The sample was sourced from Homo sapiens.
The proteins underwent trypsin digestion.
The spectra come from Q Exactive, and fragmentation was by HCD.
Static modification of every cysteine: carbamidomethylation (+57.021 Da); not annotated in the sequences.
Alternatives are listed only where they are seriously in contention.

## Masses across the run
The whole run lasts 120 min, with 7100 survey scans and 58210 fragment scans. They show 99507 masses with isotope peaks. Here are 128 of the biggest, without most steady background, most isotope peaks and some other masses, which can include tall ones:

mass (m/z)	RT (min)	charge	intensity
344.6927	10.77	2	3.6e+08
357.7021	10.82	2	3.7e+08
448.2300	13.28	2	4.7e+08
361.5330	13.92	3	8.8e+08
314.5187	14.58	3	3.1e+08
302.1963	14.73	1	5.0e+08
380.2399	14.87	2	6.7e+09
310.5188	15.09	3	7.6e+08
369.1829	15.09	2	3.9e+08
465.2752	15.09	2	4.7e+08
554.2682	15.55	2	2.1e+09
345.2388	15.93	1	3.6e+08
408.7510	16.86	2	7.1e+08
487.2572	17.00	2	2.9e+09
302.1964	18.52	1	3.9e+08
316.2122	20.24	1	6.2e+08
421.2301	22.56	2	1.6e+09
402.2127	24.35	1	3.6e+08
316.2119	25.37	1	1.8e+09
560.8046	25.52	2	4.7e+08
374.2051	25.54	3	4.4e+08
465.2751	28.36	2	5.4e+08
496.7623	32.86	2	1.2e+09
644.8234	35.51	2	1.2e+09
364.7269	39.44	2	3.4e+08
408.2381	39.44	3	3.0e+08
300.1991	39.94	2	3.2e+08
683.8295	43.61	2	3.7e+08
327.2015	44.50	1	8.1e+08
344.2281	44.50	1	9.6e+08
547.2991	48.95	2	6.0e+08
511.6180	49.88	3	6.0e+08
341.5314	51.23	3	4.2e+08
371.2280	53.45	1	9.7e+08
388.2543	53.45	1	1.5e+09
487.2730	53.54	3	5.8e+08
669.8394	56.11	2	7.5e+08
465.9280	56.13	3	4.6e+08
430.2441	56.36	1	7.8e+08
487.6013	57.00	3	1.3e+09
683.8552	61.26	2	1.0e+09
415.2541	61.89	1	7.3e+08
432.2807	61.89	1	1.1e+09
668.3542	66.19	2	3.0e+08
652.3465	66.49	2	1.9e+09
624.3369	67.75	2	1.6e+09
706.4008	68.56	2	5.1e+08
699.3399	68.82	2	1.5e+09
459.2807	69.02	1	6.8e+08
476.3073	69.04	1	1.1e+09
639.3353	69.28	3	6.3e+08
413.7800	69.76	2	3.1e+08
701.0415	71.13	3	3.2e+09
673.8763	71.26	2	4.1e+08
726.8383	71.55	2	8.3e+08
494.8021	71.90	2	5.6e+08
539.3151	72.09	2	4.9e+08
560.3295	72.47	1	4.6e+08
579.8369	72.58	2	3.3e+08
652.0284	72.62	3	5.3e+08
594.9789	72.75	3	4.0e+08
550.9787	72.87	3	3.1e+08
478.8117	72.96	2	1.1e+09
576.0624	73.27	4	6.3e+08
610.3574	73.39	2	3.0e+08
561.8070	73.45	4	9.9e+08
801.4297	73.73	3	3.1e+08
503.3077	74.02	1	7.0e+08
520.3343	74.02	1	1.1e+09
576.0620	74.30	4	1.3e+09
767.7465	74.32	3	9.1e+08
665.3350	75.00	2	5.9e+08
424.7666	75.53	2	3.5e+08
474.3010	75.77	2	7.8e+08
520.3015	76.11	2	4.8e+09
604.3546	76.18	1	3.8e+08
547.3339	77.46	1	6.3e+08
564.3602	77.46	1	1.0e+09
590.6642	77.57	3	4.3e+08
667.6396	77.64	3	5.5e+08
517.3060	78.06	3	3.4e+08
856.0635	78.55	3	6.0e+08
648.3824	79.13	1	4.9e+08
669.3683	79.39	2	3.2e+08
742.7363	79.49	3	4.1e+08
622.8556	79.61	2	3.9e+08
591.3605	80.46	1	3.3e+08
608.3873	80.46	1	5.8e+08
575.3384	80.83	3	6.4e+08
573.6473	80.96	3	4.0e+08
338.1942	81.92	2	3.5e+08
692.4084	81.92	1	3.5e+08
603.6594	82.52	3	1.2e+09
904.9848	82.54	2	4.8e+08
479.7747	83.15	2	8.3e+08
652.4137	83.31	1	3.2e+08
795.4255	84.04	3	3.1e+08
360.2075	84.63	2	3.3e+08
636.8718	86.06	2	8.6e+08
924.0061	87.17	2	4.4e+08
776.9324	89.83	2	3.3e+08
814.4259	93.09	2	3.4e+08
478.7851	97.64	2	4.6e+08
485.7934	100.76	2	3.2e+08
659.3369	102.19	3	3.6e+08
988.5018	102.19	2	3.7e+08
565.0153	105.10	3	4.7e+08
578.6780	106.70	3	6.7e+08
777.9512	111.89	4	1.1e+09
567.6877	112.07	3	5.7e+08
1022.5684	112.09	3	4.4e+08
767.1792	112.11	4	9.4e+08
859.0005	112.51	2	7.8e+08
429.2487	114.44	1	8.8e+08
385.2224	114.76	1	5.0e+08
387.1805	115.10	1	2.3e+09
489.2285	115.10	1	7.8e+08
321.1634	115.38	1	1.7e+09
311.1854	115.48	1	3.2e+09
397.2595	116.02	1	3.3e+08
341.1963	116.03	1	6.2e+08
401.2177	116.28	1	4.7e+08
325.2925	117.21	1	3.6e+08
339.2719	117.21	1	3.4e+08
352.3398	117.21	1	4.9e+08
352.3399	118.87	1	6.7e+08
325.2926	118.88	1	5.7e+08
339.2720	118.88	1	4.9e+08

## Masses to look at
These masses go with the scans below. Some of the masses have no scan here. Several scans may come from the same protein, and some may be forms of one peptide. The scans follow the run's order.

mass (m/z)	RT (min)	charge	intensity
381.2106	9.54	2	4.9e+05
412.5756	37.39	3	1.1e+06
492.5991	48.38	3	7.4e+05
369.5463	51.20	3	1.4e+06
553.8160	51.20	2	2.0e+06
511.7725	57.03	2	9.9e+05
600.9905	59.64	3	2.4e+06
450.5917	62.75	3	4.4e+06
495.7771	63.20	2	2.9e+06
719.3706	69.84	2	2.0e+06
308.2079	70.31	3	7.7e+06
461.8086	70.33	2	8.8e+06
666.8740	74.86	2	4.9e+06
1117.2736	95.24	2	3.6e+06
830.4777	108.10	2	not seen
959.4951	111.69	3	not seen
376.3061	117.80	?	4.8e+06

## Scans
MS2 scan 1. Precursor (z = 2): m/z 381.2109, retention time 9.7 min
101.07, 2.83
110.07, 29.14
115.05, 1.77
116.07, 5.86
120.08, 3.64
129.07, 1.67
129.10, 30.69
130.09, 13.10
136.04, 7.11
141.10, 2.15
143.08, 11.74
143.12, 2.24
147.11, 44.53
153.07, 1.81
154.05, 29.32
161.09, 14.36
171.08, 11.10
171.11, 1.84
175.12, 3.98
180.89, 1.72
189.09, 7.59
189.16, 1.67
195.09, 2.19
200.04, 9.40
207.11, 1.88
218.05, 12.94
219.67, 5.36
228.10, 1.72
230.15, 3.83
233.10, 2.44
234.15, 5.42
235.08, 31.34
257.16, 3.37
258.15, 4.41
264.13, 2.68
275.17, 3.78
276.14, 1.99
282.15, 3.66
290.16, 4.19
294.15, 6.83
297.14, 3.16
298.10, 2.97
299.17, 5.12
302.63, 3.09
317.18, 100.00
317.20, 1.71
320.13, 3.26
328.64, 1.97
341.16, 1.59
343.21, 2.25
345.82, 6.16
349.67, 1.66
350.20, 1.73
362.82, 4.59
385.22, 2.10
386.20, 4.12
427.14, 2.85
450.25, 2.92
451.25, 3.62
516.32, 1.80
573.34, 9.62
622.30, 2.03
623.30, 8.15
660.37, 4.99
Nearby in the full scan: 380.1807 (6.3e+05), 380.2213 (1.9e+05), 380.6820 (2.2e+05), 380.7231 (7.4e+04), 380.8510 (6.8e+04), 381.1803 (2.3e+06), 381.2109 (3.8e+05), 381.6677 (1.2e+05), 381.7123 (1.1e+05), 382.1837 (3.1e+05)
Proposed peptide: TSGLQQK
How sure: very high
Assignments:
y(1)	147.11
y(1)-H2O	129.10
a(2)	161.09
y(1)-NH3	130.09
b(2)-H2O	171.08
y(5)	573.34
b(2)	189.09
int(GLQ)	299.17
y(6)	660.37
y(2)-NH3	258.15
y(3)-NH3	386.20
y(2)	275.17
y(2)-H2O	257.16
imm. Q	101.07
y(3)-H2O	385.22
y(4)	516.32
b(3)-H2O	228.10

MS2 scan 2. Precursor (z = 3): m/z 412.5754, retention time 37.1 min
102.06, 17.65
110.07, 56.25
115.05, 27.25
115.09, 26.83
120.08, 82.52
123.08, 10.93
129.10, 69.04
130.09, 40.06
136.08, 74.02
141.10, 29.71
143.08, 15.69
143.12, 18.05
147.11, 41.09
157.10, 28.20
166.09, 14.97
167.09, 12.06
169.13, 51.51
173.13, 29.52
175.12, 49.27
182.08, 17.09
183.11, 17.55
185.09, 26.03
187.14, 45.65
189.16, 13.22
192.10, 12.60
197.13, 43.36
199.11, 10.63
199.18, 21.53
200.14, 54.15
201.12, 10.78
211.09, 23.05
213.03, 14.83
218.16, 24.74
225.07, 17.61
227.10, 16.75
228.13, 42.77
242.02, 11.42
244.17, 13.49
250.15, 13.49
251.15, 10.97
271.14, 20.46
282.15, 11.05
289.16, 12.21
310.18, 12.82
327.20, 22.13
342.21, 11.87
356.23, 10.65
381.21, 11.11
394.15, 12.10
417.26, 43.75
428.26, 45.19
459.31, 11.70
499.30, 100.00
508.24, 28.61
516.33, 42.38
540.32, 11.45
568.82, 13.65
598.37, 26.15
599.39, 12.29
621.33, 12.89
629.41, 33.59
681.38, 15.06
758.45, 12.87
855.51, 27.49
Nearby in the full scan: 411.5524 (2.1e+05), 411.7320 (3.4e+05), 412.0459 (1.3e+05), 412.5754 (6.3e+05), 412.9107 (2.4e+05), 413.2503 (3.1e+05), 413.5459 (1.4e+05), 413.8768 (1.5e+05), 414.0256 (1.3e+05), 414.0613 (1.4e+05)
Proposed peptide: VPPSPELVK(+114.04)R
How sure: very high
Assignments:
y(3)-NH3	499.30
a(2)	169.13
y(1)	175.12
y(6)++	428.26
y(2)	417.26
b(2)	197.13
y(3)	516.33
y(4)	629.41
int(PPSPE)	508.24
y(6)	855.51
imm. E	102.06
y(9)++	568.82
y(3)-NH3++	250.15
int(PPSPEL)	621.33
y(5)	758.45
b(4)	381.21
int(PPS)	282.15

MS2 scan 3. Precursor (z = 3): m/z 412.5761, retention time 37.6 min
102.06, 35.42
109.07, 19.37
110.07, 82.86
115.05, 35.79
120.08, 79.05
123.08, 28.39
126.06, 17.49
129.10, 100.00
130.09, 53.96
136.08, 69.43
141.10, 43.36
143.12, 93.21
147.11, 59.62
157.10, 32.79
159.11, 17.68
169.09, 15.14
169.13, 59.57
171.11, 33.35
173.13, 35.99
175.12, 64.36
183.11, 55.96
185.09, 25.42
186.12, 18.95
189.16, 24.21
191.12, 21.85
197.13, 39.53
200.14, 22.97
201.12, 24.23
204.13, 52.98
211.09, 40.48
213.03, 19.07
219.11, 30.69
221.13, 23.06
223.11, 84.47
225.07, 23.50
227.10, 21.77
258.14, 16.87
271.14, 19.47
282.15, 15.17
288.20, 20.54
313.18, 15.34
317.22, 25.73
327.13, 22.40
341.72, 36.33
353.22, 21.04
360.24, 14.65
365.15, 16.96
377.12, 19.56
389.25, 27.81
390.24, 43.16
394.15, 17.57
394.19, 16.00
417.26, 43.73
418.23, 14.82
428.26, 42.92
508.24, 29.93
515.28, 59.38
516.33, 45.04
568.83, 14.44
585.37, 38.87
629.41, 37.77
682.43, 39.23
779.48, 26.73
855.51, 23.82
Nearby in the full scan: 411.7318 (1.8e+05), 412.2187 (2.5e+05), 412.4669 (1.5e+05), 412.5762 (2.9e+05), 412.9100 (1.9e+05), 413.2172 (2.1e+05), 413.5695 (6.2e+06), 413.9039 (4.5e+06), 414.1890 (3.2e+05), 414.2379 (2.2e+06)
The same precursor as scan 2. Shared peaks include scan 2's b(2), y(1), y(2), y(3), y(4), y(6), y(6)++ and y(9)++.
Proposed peptide: VPPSPELVK(+114.04)R
How sure: very high
Assignments:
y(1)	175.12
a(2)	169.13
y(3)	516.33
y(2)	417.26
y(6)++	428.26
b(2)	197.13
y(4)	629.41
imm. E	102.06
y(6)	855.51
y(9)++	568.83

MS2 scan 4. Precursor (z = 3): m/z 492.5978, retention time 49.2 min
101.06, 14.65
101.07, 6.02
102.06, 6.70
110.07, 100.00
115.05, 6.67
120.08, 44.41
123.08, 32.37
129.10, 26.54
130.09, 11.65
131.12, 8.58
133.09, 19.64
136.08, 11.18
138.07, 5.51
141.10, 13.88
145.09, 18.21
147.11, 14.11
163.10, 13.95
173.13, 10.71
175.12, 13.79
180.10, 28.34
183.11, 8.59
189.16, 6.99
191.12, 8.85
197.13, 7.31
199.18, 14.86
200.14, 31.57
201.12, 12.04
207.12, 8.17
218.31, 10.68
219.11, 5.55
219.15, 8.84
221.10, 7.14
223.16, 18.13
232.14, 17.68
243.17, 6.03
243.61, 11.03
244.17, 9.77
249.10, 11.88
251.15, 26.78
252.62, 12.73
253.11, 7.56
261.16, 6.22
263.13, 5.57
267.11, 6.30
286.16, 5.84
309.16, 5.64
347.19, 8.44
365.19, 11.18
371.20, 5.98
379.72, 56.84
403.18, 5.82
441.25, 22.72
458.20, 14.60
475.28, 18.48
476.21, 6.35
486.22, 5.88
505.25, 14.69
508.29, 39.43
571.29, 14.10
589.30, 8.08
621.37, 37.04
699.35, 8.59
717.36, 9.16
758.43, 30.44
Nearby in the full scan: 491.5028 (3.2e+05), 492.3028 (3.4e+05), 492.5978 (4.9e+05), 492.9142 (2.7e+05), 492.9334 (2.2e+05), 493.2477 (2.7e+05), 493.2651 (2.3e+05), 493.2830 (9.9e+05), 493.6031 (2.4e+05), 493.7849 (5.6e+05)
Proposed peptide: HAGHTLLQIPM(+15.99)GGK
How sure: high
Assignments:
imm. H	110.07
y(1)-H2O	129.10
y(5)-CH4SO	441.25
y(5)	505.25
y(1)	147.11
b(5)++	252.62
y(1)-NH3	130.09
b(5)-H2O++	243.61
y(3)	261.16
imm. Q	101.07
b(5)-H2O	486.22
b(4)	403.18
b(6)++	309.16

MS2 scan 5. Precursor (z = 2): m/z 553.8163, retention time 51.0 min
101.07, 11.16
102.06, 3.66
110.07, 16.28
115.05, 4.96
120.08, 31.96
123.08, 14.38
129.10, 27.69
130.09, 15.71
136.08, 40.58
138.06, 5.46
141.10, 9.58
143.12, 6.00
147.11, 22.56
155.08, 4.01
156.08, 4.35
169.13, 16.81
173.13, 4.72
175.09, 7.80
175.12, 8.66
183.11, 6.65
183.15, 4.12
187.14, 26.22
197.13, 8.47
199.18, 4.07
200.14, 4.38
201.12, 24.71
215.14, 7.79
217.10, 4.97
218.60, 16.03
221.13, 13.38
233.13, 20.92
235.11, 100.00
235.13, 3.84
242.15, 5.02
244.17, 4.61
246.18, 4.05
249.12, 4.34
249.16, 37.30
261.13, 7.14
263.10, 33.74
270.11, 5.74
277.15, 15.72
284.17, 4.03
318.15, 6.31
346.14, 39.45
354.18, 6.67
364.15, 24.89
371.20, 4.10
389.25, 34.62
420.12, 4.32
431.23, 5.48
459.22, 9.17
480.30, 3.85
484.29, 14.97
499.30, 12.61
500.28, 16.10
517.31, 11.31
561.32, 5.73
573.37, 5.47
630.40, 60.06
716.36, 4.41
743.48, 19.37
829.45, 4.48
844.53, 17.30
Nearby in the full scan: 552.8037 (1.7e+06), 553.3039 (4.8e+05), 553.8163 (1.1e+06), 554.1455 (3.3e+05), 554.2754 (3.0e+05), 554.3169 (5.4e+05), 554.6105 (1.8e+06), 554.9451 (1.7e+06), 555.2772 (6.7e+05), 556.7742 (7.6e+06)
Proposed peptide: DFTILQK(+114.04)K
How sure: very high
Assignments:
a(2)	235.11
y(4)	630.40
b(3)-H2O	346.14
y(2)	389.25
b(2)	263.10
imm. F	120.08
y(1)-H2O	129.10
int(TI-CO)	187.14
b(3)	364.15
y(1)	147.11
y(5)	743.48
y(6)	844.53
y(3)-NH3	500.28
y(1)-NH3	130.09
int(LQK(+114.04))	484.29
int(FT-CO)	221.13
y(3)-H2O	499.30
y(3)	517.31
imm. Q	101.07
b(4)-H2O	459.22
int(TI-H2O)	197.13
int(TI)	215.14
int(LQ)	242.15
int(FT)	249.12
int(QK(+114.04))	371.20

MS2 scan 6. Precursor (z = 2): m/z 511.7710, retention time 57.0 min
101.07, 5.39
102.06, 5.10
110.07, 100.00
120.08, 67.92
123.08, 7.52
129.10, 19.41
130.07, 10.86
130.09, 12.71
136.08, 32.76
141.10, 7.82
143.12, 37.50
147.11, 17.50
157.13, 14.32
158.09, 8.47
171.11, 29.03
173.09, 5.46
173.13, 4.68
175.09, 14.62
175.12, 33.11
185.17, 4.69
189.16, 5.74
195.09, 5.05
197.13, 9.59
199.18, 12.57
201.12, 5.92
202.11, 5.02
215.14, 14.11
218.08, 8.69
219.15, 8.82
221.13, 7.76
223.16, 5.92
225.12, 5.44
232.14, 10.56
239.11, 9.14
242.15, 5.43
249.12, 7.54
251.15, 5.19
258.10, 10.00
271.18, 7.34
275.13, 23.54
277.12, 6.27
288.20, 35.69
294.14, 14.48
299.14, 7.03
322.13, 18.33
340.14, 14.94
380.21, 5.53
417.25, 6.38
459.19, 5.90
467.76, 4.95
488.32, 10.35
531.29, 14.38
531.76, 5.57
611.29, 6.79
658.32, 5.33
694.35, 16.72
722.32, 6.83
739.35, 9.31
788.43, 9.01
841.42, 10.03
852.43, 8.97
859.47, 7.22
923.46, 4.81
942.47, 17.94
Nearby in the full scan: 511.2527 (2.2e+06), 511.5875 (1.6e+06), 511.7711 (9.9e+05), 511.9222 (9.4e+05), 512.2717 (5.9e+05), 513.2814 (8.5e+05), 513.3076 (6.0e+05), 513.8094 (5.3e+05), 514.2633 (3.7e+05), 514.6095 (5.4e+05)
Proposed peptide: VALQW(+31.99)M(+15.99)VK
How sure: moderate
Assignments:
a(2)	143.12
b(2)	171.11
y(1)-H2O	129.10
y(1)	147.11
y(1)-NH3	130.09
y(5)	739.35
y(6)-CH4SO	788.43
y(6)	852.43
y(7)-CH4SO	859.47
y(5)-NH3	722.32
y(4)	611.29
imm. Q	101.07
y(7)	923.46

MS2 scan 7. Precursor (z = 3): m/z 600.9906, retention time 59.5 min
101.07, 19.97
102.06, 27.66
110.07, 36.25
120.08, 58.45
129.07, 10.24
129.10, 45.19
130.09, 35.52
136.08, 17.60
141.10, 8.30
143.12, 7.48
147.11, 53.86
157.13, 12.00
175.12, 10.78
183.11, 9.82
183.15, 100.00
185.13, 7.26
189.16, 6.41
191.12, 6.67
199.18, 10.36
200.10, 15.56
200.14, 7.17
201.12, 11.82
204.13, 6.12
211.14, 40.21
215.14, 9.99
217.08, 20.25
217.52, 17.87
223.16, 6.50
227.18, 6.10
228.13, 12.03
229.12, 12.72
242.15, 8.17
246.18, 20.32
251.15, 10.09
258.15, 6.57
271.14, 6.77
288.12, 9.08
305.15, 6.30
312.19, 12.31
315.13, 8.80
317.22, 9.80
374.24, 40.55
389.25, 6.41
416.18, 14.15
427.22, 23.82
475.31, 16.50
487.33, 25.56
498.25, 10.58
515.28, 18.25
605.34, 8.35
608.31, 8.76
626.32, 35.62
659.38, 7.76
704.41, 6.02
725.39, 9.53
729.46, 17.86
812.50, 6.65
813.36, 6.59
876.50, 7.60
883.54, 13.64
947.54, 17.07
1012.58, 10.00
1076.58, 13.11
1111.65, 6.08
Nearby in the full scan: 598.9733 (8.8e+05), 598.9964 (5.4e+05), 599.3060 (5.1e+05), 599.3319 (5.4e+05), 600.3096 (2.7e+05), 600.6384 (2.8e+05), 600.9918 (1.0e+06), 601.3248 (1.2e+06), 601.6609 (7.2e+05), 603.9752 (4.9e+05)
Proposed peptide: PLTDAQVEAM(+15.99)K(+114.04)LGAVK
How sure: very high
Assignments:
a(2)	183.15
y(1)	147.11
y(1)-H2O	129.10
y(4)	374.24
b(2)	211.14
b(6)	626.32
y(1)-NH3	130.09
imm. E	102.06
y(5)	487.33
b(4)	427.22
y(2)	246.18
int(TD)	217.08
imm. Q	101.07
y(6)	729.46
y(8)	947.54
int(AQ)	200.10
int(TDAQ)	416.18
y(8)-CH4SO	883.54
y(9)	1076.58
int(VE)	229.12
b(3)	312.19
int(QV)	228.13
int(VE-CO)	201.12
b(5)	498.25
int(GA)	129.07
y(9)-CH4SO	1012.58
int(LT)	215.14
y(3)	317.22
b(7)	725.39
int(TDA)	288.12
int(DAQ)	315.13
b(6)-H2O	608.31
int(LGA)	242.15
y(7)	876.50
int(QV-CO)	200.14
y(7)-CH4SO	812.50
y(10)-CH4SO	1111.65

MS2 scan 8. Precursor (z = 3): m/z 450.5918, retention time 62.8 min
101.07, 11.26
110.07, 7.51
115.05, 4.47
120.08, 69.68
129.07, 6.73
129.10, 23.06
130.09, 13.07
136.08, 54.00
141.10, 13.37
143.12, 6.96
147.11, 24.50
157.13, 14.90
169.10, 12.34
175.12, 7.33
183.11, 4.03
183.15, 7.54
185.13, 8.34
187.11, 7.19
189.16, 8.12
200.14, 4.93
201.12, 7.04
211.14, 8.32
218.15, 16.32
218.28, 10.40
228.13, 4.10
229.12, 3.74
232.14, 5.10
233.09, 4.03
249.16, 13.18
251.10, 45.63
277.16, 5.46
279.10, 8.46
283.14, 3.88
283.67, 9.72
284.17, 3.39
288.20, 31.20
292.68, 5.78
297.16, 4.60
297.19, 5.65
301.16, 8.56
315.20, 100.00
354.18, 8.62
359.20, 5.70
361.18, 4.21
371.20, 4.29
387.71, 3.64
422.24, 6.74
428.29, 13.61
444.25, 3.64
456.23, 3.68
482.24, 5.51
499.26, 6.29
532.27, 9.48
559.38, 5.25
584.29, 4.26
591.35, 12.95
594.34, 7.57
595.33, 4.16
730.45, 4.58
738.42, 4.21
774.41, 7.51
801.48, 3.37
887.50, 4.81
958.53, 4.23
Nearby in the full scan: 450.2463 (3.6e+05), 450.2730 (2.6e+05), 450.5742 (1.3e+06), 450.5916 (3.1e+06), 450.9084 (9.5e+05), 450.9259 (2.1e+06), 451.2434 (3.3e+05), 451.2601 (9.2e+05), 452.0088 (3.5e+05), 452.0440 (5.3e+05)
Proposed peptide: QK(+114.04)QLFYLPAK
How sure: very high
Assignments:
y(3)	315.20
imm. F	120.08
imm. Y	136.08
y(1)	147.11
y(1)-H2O	129.10
y(2)	218.15
y(4)	428.29
int(PA-CO)	141.10
int(YL-CO)	249.16
y(1)-NH3	130.09
y(5)	591.35
int(PA)	169.10
a(1)	101.07
b(2)-NH3	354.18
int(LP)	211.14
b(4)-H2O	594.34
int(LP-CO)	183.15
y(2)-NH3	201.12
b(3)	499.26
y(3)-H2O	297.19
b(3)-NH3	482.24
int(YL)	277.16
y(2)-H2O	200.14
b(2)	371.20
y(6)	738.42
b(4)-NH3	595.33

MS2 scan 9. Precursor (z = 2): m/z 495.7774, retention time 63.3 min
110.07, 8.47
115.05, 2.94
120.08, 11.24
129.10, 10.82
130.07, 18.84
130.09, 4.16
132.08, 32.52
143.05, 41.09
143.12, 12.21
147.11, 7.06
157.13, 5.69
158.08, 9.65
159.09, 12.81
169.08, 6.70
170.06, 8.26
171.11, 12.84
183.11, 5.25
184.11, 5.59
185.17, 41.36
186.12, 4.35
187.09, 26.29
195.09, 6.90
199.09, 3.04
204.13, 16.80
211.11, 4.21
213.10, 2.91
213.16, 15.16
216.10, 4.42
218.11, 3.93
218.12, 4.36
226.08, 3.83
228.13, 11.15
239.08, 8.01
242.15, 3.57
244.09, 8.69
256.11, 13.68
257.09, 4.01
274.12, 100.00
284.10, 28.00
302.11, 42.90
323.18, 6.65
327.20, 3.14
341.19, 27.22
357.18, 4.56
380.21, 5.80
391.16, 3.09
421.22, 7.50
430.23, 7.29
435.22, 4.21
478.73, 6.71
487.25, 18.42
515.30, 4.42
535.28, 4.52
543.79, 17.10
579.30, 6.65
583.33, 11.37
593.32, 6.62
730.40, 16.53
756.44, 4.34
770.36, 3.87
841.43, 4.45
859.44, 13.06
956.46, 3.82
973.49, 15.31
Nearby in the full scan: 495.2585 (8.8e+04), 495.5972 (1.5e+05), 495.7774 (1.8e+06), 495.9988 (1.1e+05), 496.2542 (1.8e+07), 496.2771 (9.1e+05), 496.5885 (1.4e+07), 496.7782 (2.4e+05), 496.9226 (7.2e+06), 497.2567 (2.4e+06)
Proposed peptide: VALQWM(+15.99)VK
How sure: high
Assignments:
b(2)	171.11
imm. W	159.09
a(2)	143.12
y(1)-H2O	129.10
y(1)	147.11
y(4)	579.30
y(6)-CH4SO	756.44
y(1)-NH3	130.09

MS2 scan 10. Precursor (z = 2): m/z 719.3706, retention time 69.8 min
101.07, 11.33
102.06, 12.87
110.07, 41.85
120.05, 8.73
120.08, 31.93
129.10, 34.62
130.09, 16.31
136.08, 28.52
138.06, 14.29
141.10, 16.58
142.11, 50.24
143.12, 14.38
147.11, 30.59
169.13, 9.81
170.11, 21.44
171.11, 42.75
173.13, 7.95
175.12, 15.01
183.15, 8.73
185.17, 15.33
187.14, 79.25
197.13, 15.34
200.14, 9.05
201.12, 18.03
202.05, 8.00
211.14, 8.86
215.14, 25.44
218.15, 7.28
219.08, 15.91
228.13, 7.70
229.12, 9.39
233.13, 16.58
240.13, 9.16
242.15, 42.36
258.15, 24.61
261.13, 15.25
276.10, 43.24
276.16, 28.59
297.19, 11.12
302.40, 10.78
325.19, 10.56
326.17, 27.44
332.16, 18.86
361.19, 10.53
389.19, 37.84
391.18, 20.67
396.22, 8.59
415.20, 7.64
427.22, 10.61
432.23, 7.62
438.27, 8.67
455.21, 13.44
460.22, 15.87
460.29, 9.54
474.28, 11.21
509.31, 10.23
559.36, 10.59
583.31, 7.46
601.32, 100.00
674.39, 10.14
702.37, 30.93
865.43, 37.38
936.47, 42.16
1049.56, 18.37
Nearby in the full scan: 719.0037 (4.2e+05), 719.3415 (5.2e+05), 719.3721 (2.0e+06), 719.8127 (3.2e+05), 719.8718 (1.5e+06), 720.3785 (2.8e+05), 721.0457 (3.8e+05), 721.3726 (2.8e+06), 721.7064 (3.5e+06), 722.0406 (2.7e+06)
Proposed peptide: IGAM(+15.99)LAYTPLDEK
How sure: very high
Assignments:
y(5)	601.32
int(GAM(+15.99))	276.10
b(2)	171.11
b(3)	242.15
y(8)	936.47
b(4)	389.19
y(7)	865.43
y(1)-H2O	129.10
y(6)	702.37
y(1)	147.11
y(2)	276.16
imm. Y	136.08
int(PLD)	326.17
y(2)-H2O	258.15
y(3)	391.18
int(AM(+15.99)L)	332.16
y(9)	1049.56
int(LD-CO)	201.12
int(M(+15.99)L-CO)	233.13
y(1)-NH3	130.09
int(AM(+15.99))	219.08
y(8)-NH3++	460.22
int(M(+15.99)L)	261.13
a(2)	143.12
int(PLDE)	455.21
imm. E	102.06
int(TPLD)	427.22
b(4)-CH4SO	325.19
a(4)	361.19
b(6)-CH4SO	509.31
int(LD)	229.12
int(PL)	211.14
int(PL-CO)	183.15
b(5)-CH4SO	438.27
y(5)-H2O	583.31

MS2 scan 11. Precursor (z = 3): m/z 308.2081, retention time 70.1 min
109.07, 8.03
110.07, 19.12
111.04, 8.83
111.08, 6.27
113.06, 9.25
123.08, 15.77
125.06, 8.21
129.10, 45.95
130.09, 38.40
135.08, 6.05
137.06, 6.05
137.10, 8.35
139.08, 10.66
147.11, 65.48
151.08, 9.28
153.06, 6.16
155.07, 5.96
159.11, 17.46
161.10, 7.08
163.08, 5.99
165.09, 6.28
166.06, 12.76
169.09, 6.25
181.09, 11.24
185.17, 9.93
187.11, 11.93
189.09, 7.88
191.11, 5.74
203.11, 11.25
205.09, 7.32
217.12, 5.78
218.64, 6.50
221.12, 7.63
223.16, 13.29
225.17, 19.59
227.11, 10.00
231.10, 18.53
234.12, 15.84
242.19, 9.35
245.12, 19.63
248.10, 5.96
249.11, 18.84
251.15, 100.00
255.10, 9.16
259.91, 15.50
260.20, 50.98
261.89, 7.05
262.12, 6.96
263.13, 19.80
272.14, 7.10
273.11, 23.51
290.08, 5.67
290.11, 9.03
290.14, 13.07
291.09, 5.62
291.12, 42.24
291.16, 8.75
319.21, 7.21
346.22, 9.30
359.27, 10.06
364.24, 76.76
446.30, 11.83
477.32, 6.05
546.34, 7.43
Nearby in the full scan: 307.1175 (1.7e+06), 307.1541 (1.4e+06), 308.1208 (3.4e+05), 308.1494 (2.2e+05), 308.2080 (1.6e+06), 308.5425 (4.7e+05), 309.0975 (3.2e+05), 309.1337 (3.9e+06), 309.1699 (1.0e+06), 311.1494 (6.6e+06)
Proposed peptide: LHLLSVLK
How sure: very high
Assignments:
b(2)	251.15
b(3)	364.24
y(1)	147.11
y(2)	260.20
y(1)-H2O	129.10
y(1)-NH3	130.09
imm. H	110.07
int(SV-CO)	159.11
a(2)	223.16
int(SV)	187.11
y(4)	446.30
y(3)	359.27
y(2)-H2O	242.19
b(3)-H2O	346.22
b(5)-H2O	546.34
b(4)	477.32

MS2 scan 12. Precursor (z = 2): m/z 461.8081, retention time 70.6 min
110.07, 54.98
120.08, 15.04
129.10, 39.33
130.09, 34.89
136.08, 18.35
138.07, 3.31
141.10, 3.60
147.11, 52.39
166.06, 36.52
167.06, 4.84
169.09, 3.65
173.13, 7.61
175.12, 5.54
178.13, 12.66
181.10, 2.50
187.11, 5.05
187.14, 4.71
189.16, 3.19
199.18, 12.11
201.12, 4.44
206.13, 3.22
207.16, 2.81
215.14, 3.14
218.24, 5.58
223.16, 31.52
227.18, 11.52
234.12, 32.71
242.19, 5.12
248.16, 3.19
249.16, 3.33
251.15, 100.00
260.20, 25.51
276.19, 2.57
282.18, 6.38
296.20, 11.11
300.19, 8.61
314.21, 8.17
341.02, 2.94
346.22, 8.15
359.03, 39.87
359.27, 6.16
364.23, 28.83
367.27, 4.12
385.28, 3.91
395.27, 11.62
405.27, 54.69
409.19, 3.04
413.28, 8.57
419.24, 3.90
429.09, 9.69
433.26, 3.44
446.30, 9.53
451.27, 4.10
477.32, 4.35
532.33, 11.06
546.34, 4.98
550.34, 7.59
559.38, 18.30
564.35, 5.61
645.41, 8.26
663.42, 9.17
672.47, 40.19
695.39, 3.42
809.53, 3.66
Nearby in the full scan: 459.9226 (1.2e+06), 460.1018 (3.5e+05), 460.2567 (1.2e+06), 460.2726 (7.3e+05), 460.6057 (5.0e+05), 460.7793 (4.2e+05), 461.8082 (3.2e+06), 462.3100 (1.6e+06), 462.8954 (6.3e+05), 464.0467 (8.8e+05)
The same neutral mass as scan 11, in a different charge state. The peaks in common include scan 11's b(2), b(3), b(4), y(1), y(2), y(3) and y(4).
Proposed peptide: LHLLSVLK
How sure: very high
Assignments:
b(2)	251.15
imm. H	110.07
y(7)++	405.27
y(1)	147.11
y(6)	672.47
y(1)-H2O	129.10
y(1)-NH3	130.09
a(2)	223.16
b(3)	364.23
y(2)	260.20
y(5)	559.38
int(LL-CO)	199.18
int(LL)	227.18
int(LLS-H2O)	296.20
y(4)	446.30
b(6)	663.42
int(LSV)	300.19
int(LLSV)	413.28
b(6)-H2O	645.41
int(LLS)	314.21
b(3)-H2O	346.22
int(LS-CO)	173.13
int(LSV-H2O)	282.18
y(3)	359.27
b(5)	564.35
y(2)-H2O	242.19
int(SV)	187.11
b(5)-H2O	546.34
int(LS)	201.12
b(4)	477.32
int(HLLS)	451.27
y(7)	809.53
y(4)-NH3++	215.14

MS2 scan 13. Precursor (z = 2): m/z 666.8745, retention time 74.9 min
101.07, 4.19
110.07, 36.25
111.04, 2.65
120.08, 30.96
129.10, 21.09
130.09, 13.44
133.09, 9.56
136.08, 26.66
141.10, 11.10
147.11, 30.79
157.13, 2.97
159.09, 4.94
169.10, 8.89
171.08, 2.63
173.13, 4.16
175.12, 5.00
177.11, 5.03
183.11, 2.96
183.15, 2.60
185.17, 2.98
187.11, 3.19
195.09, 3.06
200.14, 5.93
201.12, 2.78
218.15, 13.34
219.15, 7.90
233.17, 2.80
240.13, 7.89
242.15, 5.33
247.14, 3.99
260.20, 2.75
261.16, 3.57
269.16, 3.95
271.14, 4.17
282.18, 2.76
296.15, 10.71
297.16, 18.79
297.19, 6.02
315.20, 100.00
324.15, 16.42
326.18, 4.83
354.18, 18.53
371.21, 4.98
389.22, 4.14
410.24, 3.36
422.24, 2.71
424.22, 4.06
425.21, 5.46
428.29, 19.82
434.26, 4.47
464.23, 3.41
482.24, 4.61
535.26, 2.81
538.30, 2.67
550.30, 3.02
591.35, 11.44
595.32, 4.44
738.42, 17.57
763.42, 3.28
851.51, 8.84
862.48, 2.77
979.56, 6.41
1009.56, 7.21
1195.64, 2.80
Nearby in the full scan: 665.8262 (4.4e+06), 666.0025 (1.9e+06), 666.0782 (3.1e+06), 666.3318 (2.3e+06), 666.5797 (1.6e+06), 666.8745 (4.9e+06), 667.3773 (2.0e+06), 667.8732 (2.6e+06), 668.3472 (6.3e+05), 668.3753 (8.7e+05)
Against scan 8, this peptide measures about 17.02 Da lighter. Shared peaks include that scan's y(1), y(2), y(3), y(4), y(5) and y(6). Shifted by that mass: scan 8's b(2) to 354.18, b(3) to 482.24.
Proposed peptide: (-17.03)-QK(+114.04)QLFYLPAK
How sure: high
Assignments:
y(3)	315.20
imm. F	120.08
y(1)	147.11
imm. Y	136.08
y(1)-H2O	129.10
y(4)	428.29
b(2)	354.18
y(6)	738.42
y(1)-NH3	130.09
y(2)	218.15
y(5)	591.35
int(PA-CO)	141.10
int(PA)	169.10
y(7)	851.51
y(8)	979.56
y(3)-H2O	297.19
y(2)-H2O	200.14
int(QL)	242.15
int(K(+114.04)Q)	371.21
a(2)	326.18
b(3)	482.24
b(4)	595.32
imm. Q	101.07
int(QLF)	389.22
int(LFY)	424.22
int(LF)	261.16
b(3)-H2O	464.23
int(LF-CO)	233.17
y(2)-NH3	201.12
int(LPA)	282.18
Apparently also in the isolation window: HWFVLTDSSLK (2+), giving y(2) 260.20, b(2) 324.15, y(4) 434.26, y(7) 763.42, y(8) 862.48, y(9) 1009.56, y(10) 1195.64

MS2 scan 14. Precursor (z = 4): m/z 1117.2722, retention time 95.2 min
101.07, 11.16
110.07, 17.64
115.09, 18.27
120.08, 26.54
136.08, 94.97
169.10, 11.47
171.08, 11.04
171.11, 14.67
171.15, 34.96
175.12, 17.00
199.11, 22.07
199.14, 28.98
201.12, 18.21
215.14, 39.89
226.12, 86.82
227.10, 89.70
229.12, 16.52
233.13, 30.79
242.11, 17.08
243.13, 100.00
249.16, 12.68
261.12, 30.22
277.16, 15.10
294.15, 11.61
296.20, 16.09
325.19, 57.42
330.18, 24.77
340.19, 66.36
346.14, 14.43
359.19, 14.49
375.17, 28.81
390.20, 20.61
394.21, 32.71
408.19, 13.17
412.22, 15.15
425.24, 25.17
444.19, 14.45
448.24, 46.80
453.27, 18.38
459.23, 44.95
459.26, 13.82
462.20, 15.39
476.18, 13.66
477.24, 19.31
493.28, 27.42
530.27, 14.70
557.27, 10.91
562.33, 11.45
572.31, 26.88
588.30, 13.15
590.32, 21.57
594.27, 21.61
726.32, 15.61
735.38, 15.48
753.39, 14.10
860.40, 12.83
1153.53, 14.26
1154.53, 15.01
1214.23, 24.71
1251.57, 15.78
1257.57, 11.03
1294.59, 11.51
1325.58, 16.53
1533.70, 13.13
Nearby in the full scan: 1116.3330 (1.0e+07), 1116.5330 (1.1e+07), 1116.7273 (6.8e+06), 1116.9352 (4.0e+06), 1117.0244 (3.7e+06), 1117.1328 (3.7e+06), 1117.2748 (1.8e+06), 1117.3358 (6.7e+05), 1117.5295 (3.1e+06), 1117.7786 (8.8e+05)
Proposed peptide: VVSCLDWSSQYPELLVASYNNN(+0.98)EDAPHEPDGVALVWNM(+15.99)K selected as M+2
How sure: very low
Close rivals: VVSCLDWSSQYPELLVASYNN(+0.98)NEDAPHEPDGVALVWNM(+15.99)K selected as M+2 (very low); VVSCLDWSSQYPELLVASYN(+0.98)NNEDAPHEPDGVALVWNM(+15.99)K selected as M+2 (very low); VVSCLDWSSQYPELLVASYNNNEDAPHEPDGVALVWNM(+15.99)K selected as M+3 (very low)
Assignments, taking the likeliest candidate:
imm. Y	136.08
a(2)	171.15
b(2)	199.14
y(4)	594.27
imm. H	110.07
b(11)	1325.58
y(4)-CH4SO	530.27
y(3)	408.19
b(7)	860.40
y(2)	294.15
imm. Q	101.07

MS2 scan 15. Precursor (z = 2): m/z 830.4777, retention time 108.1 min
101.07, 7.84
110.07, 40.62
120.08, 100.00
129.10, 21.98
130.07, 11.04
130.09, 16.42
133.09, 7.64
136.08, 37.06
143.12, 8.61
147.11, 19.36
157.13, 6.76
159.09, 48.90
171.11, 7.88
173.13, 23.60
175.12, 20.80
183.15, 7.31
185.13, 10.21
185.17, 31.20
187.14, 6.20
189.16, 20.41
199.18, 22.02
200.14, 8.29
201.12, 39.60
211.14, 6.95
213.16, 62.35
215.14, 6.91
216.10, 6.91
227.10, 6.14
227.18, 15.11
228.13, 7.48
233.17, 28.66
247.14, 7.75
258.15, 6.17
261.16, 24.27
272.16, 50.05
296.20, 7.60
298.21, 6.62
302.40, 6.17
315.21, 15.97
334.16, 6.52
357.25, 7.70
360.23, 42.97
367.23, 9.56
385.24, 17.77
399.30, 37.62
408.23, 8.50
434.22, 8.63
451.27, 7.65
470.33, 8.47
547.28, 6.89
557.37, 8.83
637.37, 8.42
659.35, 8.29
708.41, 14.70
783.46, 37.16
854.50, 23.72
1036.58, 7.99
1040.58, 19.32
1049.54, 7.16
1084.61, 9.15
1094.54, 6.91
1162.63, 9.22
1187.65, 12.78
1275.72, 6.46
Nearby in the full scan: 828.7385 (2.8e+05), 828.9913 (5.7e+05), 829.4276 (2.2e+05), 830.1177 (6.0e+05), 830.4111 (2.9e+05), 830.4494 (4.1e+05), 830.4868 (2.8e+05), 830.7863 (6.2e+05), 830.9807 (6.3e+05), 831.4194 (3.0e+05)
Proposed peptide: SLALLLNYLHDFLK
How sure: very high
Assignments:
imm. F	120.08
b(3)	272.16
imm. H	110.07
b(2)	201.12
imm. Y	136.08
a(2)	173.13
y(1)-H2O	129.10
y(1)	147.11
b(4)	385.24
y(1)-NH3	130.09
b(4)-H2O	367.23
y(9)	1162.63
y(5)	659.35
a(4)	357.25
y(8)	1049.54
int(LAL)	298.21
y(10)	1275.72

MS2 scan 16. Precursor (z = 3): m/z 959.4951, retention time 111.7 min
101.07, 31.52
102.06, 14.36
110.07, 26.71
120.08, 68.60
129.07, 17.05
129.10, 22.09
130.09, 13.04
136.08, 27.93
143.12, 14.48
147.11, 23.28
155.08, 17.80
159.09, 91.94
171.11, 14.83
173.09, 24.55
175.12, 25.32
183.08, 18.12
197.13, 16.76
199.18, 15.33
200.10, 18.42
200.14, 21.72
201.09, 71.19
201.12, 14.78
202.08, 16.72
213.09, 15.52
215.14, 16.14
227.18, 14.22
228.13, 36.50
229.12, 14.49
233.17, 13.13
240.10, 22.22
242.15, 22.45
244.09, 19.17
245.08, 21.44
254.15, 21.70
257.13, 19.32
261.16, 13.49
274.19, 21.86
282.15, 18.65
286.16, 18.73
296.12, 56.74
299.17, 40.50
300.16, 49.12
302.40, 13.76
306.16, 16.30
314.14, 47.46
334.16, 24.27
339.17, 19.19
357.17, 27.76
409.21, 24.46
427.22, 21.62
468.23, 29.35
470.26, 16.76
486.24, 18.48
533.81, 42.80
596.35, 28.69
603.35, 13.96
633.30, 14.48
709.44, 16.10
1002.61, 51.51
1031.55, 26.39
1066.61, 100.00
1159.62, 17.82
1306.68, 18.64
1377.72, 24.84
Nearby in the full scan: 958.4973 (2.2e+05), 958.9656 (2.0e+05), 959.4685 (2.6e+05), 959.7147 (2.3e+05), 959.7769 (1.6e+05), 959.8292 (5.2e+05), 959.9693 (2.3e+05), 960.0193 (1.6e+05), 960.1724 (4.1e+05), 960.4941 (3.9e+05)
Proposed peptide: DPTLLDNFLDEIIAFQADK(+114.04)SIEVR
How sure: high
Assignments:
imm. F	120.08
b(3)-H2O	296.12
b(3)	314.14
imm. Q	101.07
y(8)	1031.55
y(1)	175.12
y(11)	1377.72
b(4)-H2O	409.21
y(2)	274.19
b(4)	427.22
y(10)	1306.68
y(9)	1159.62
b(2)	213.09
imm. E	102.06
y(5)	603.35
Apparently also in the isolation window: EAVWFLSNITAGNQQQVQAVIDAGLIPM(+15.99)IIHQLAK (4+), giving y(1) 147.11, b(2) 201.09, b(3) 300.16, b(4) 486.24, y(5) 596.35, b(5) 633.30, y(6) 709.44, y(9) 1066.61

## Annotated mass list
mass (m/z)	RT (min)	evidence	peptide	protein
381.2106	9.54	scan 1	TSGLQQK	MORF4L1
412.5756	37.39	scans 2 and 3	VPPSPELVK(+114.04)R	SYMPK
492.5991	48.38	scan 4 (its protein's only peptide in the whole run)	HAGHTLLQIPM(+15.99)GGK	NOA1 (rests on one peptide)
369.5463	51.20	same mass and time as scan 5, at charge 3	DFTILQK(+114.04)K	ODF2
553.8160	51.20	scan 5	DFTILQK(+114.04)K	ODF2
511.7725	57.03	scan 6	VALQW(+31.99)M(+15.99)VK (uncertain)	SYMPK, if the peptide is right
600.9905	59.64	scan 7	PLTDAQVEAM(+15.99)K(+114.04)LGAVK	SYMPK
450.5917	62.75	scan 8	QK(+114.04)QLFYLPAK	MORF4L1
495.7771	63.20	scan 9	VALQWM(+15.99)VK	SYMPK
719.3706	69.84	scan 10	IGAM(+15.99)LAYTPLDEK	MORF4L1 (or a close relative)
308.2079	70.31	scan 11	LHLLSVLK	SYMPK
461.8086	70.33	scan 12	LHLLSVLK	SYMPK
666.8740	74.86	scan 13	(-17.03)-QK(+114.04)QLFYLPAK	MORF4L1
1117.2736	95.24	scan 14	VVSCLDWSSQYPELLVASYNNN(+0.98)EDAPHEPDGVALVWNM(+15.99)K selected as M+2 (only a guess)	DYNC1I2, if the peptide is right
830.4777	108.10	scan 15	SLALLLNYLHDFLK	MORF4L1
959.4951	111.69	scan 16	DPTLLDNFLDEIIAFQADK(+114.04)SIEVR	SYMPK
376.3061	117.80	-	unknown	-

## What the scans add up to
- Scans 1, 8, 10, 13 and 15: 4 peptides of Mortality factor 4-like protein 1 (MORF4L1, Q9UBU8). These scans cover residues 137-143, 217-226 and 309-335 of its 362 residues. 1 of the peptides could also come from a close relative.
- Scans 2, 3, 7, 9, 11, 12 and 16: 5 peptides of Symplekin (SYMPK, Q92797). These scans cover residues 66-89, 139-146, 303-310, 552-567 and 867-876 of its 1274 residues. Scan 6 may belong here too.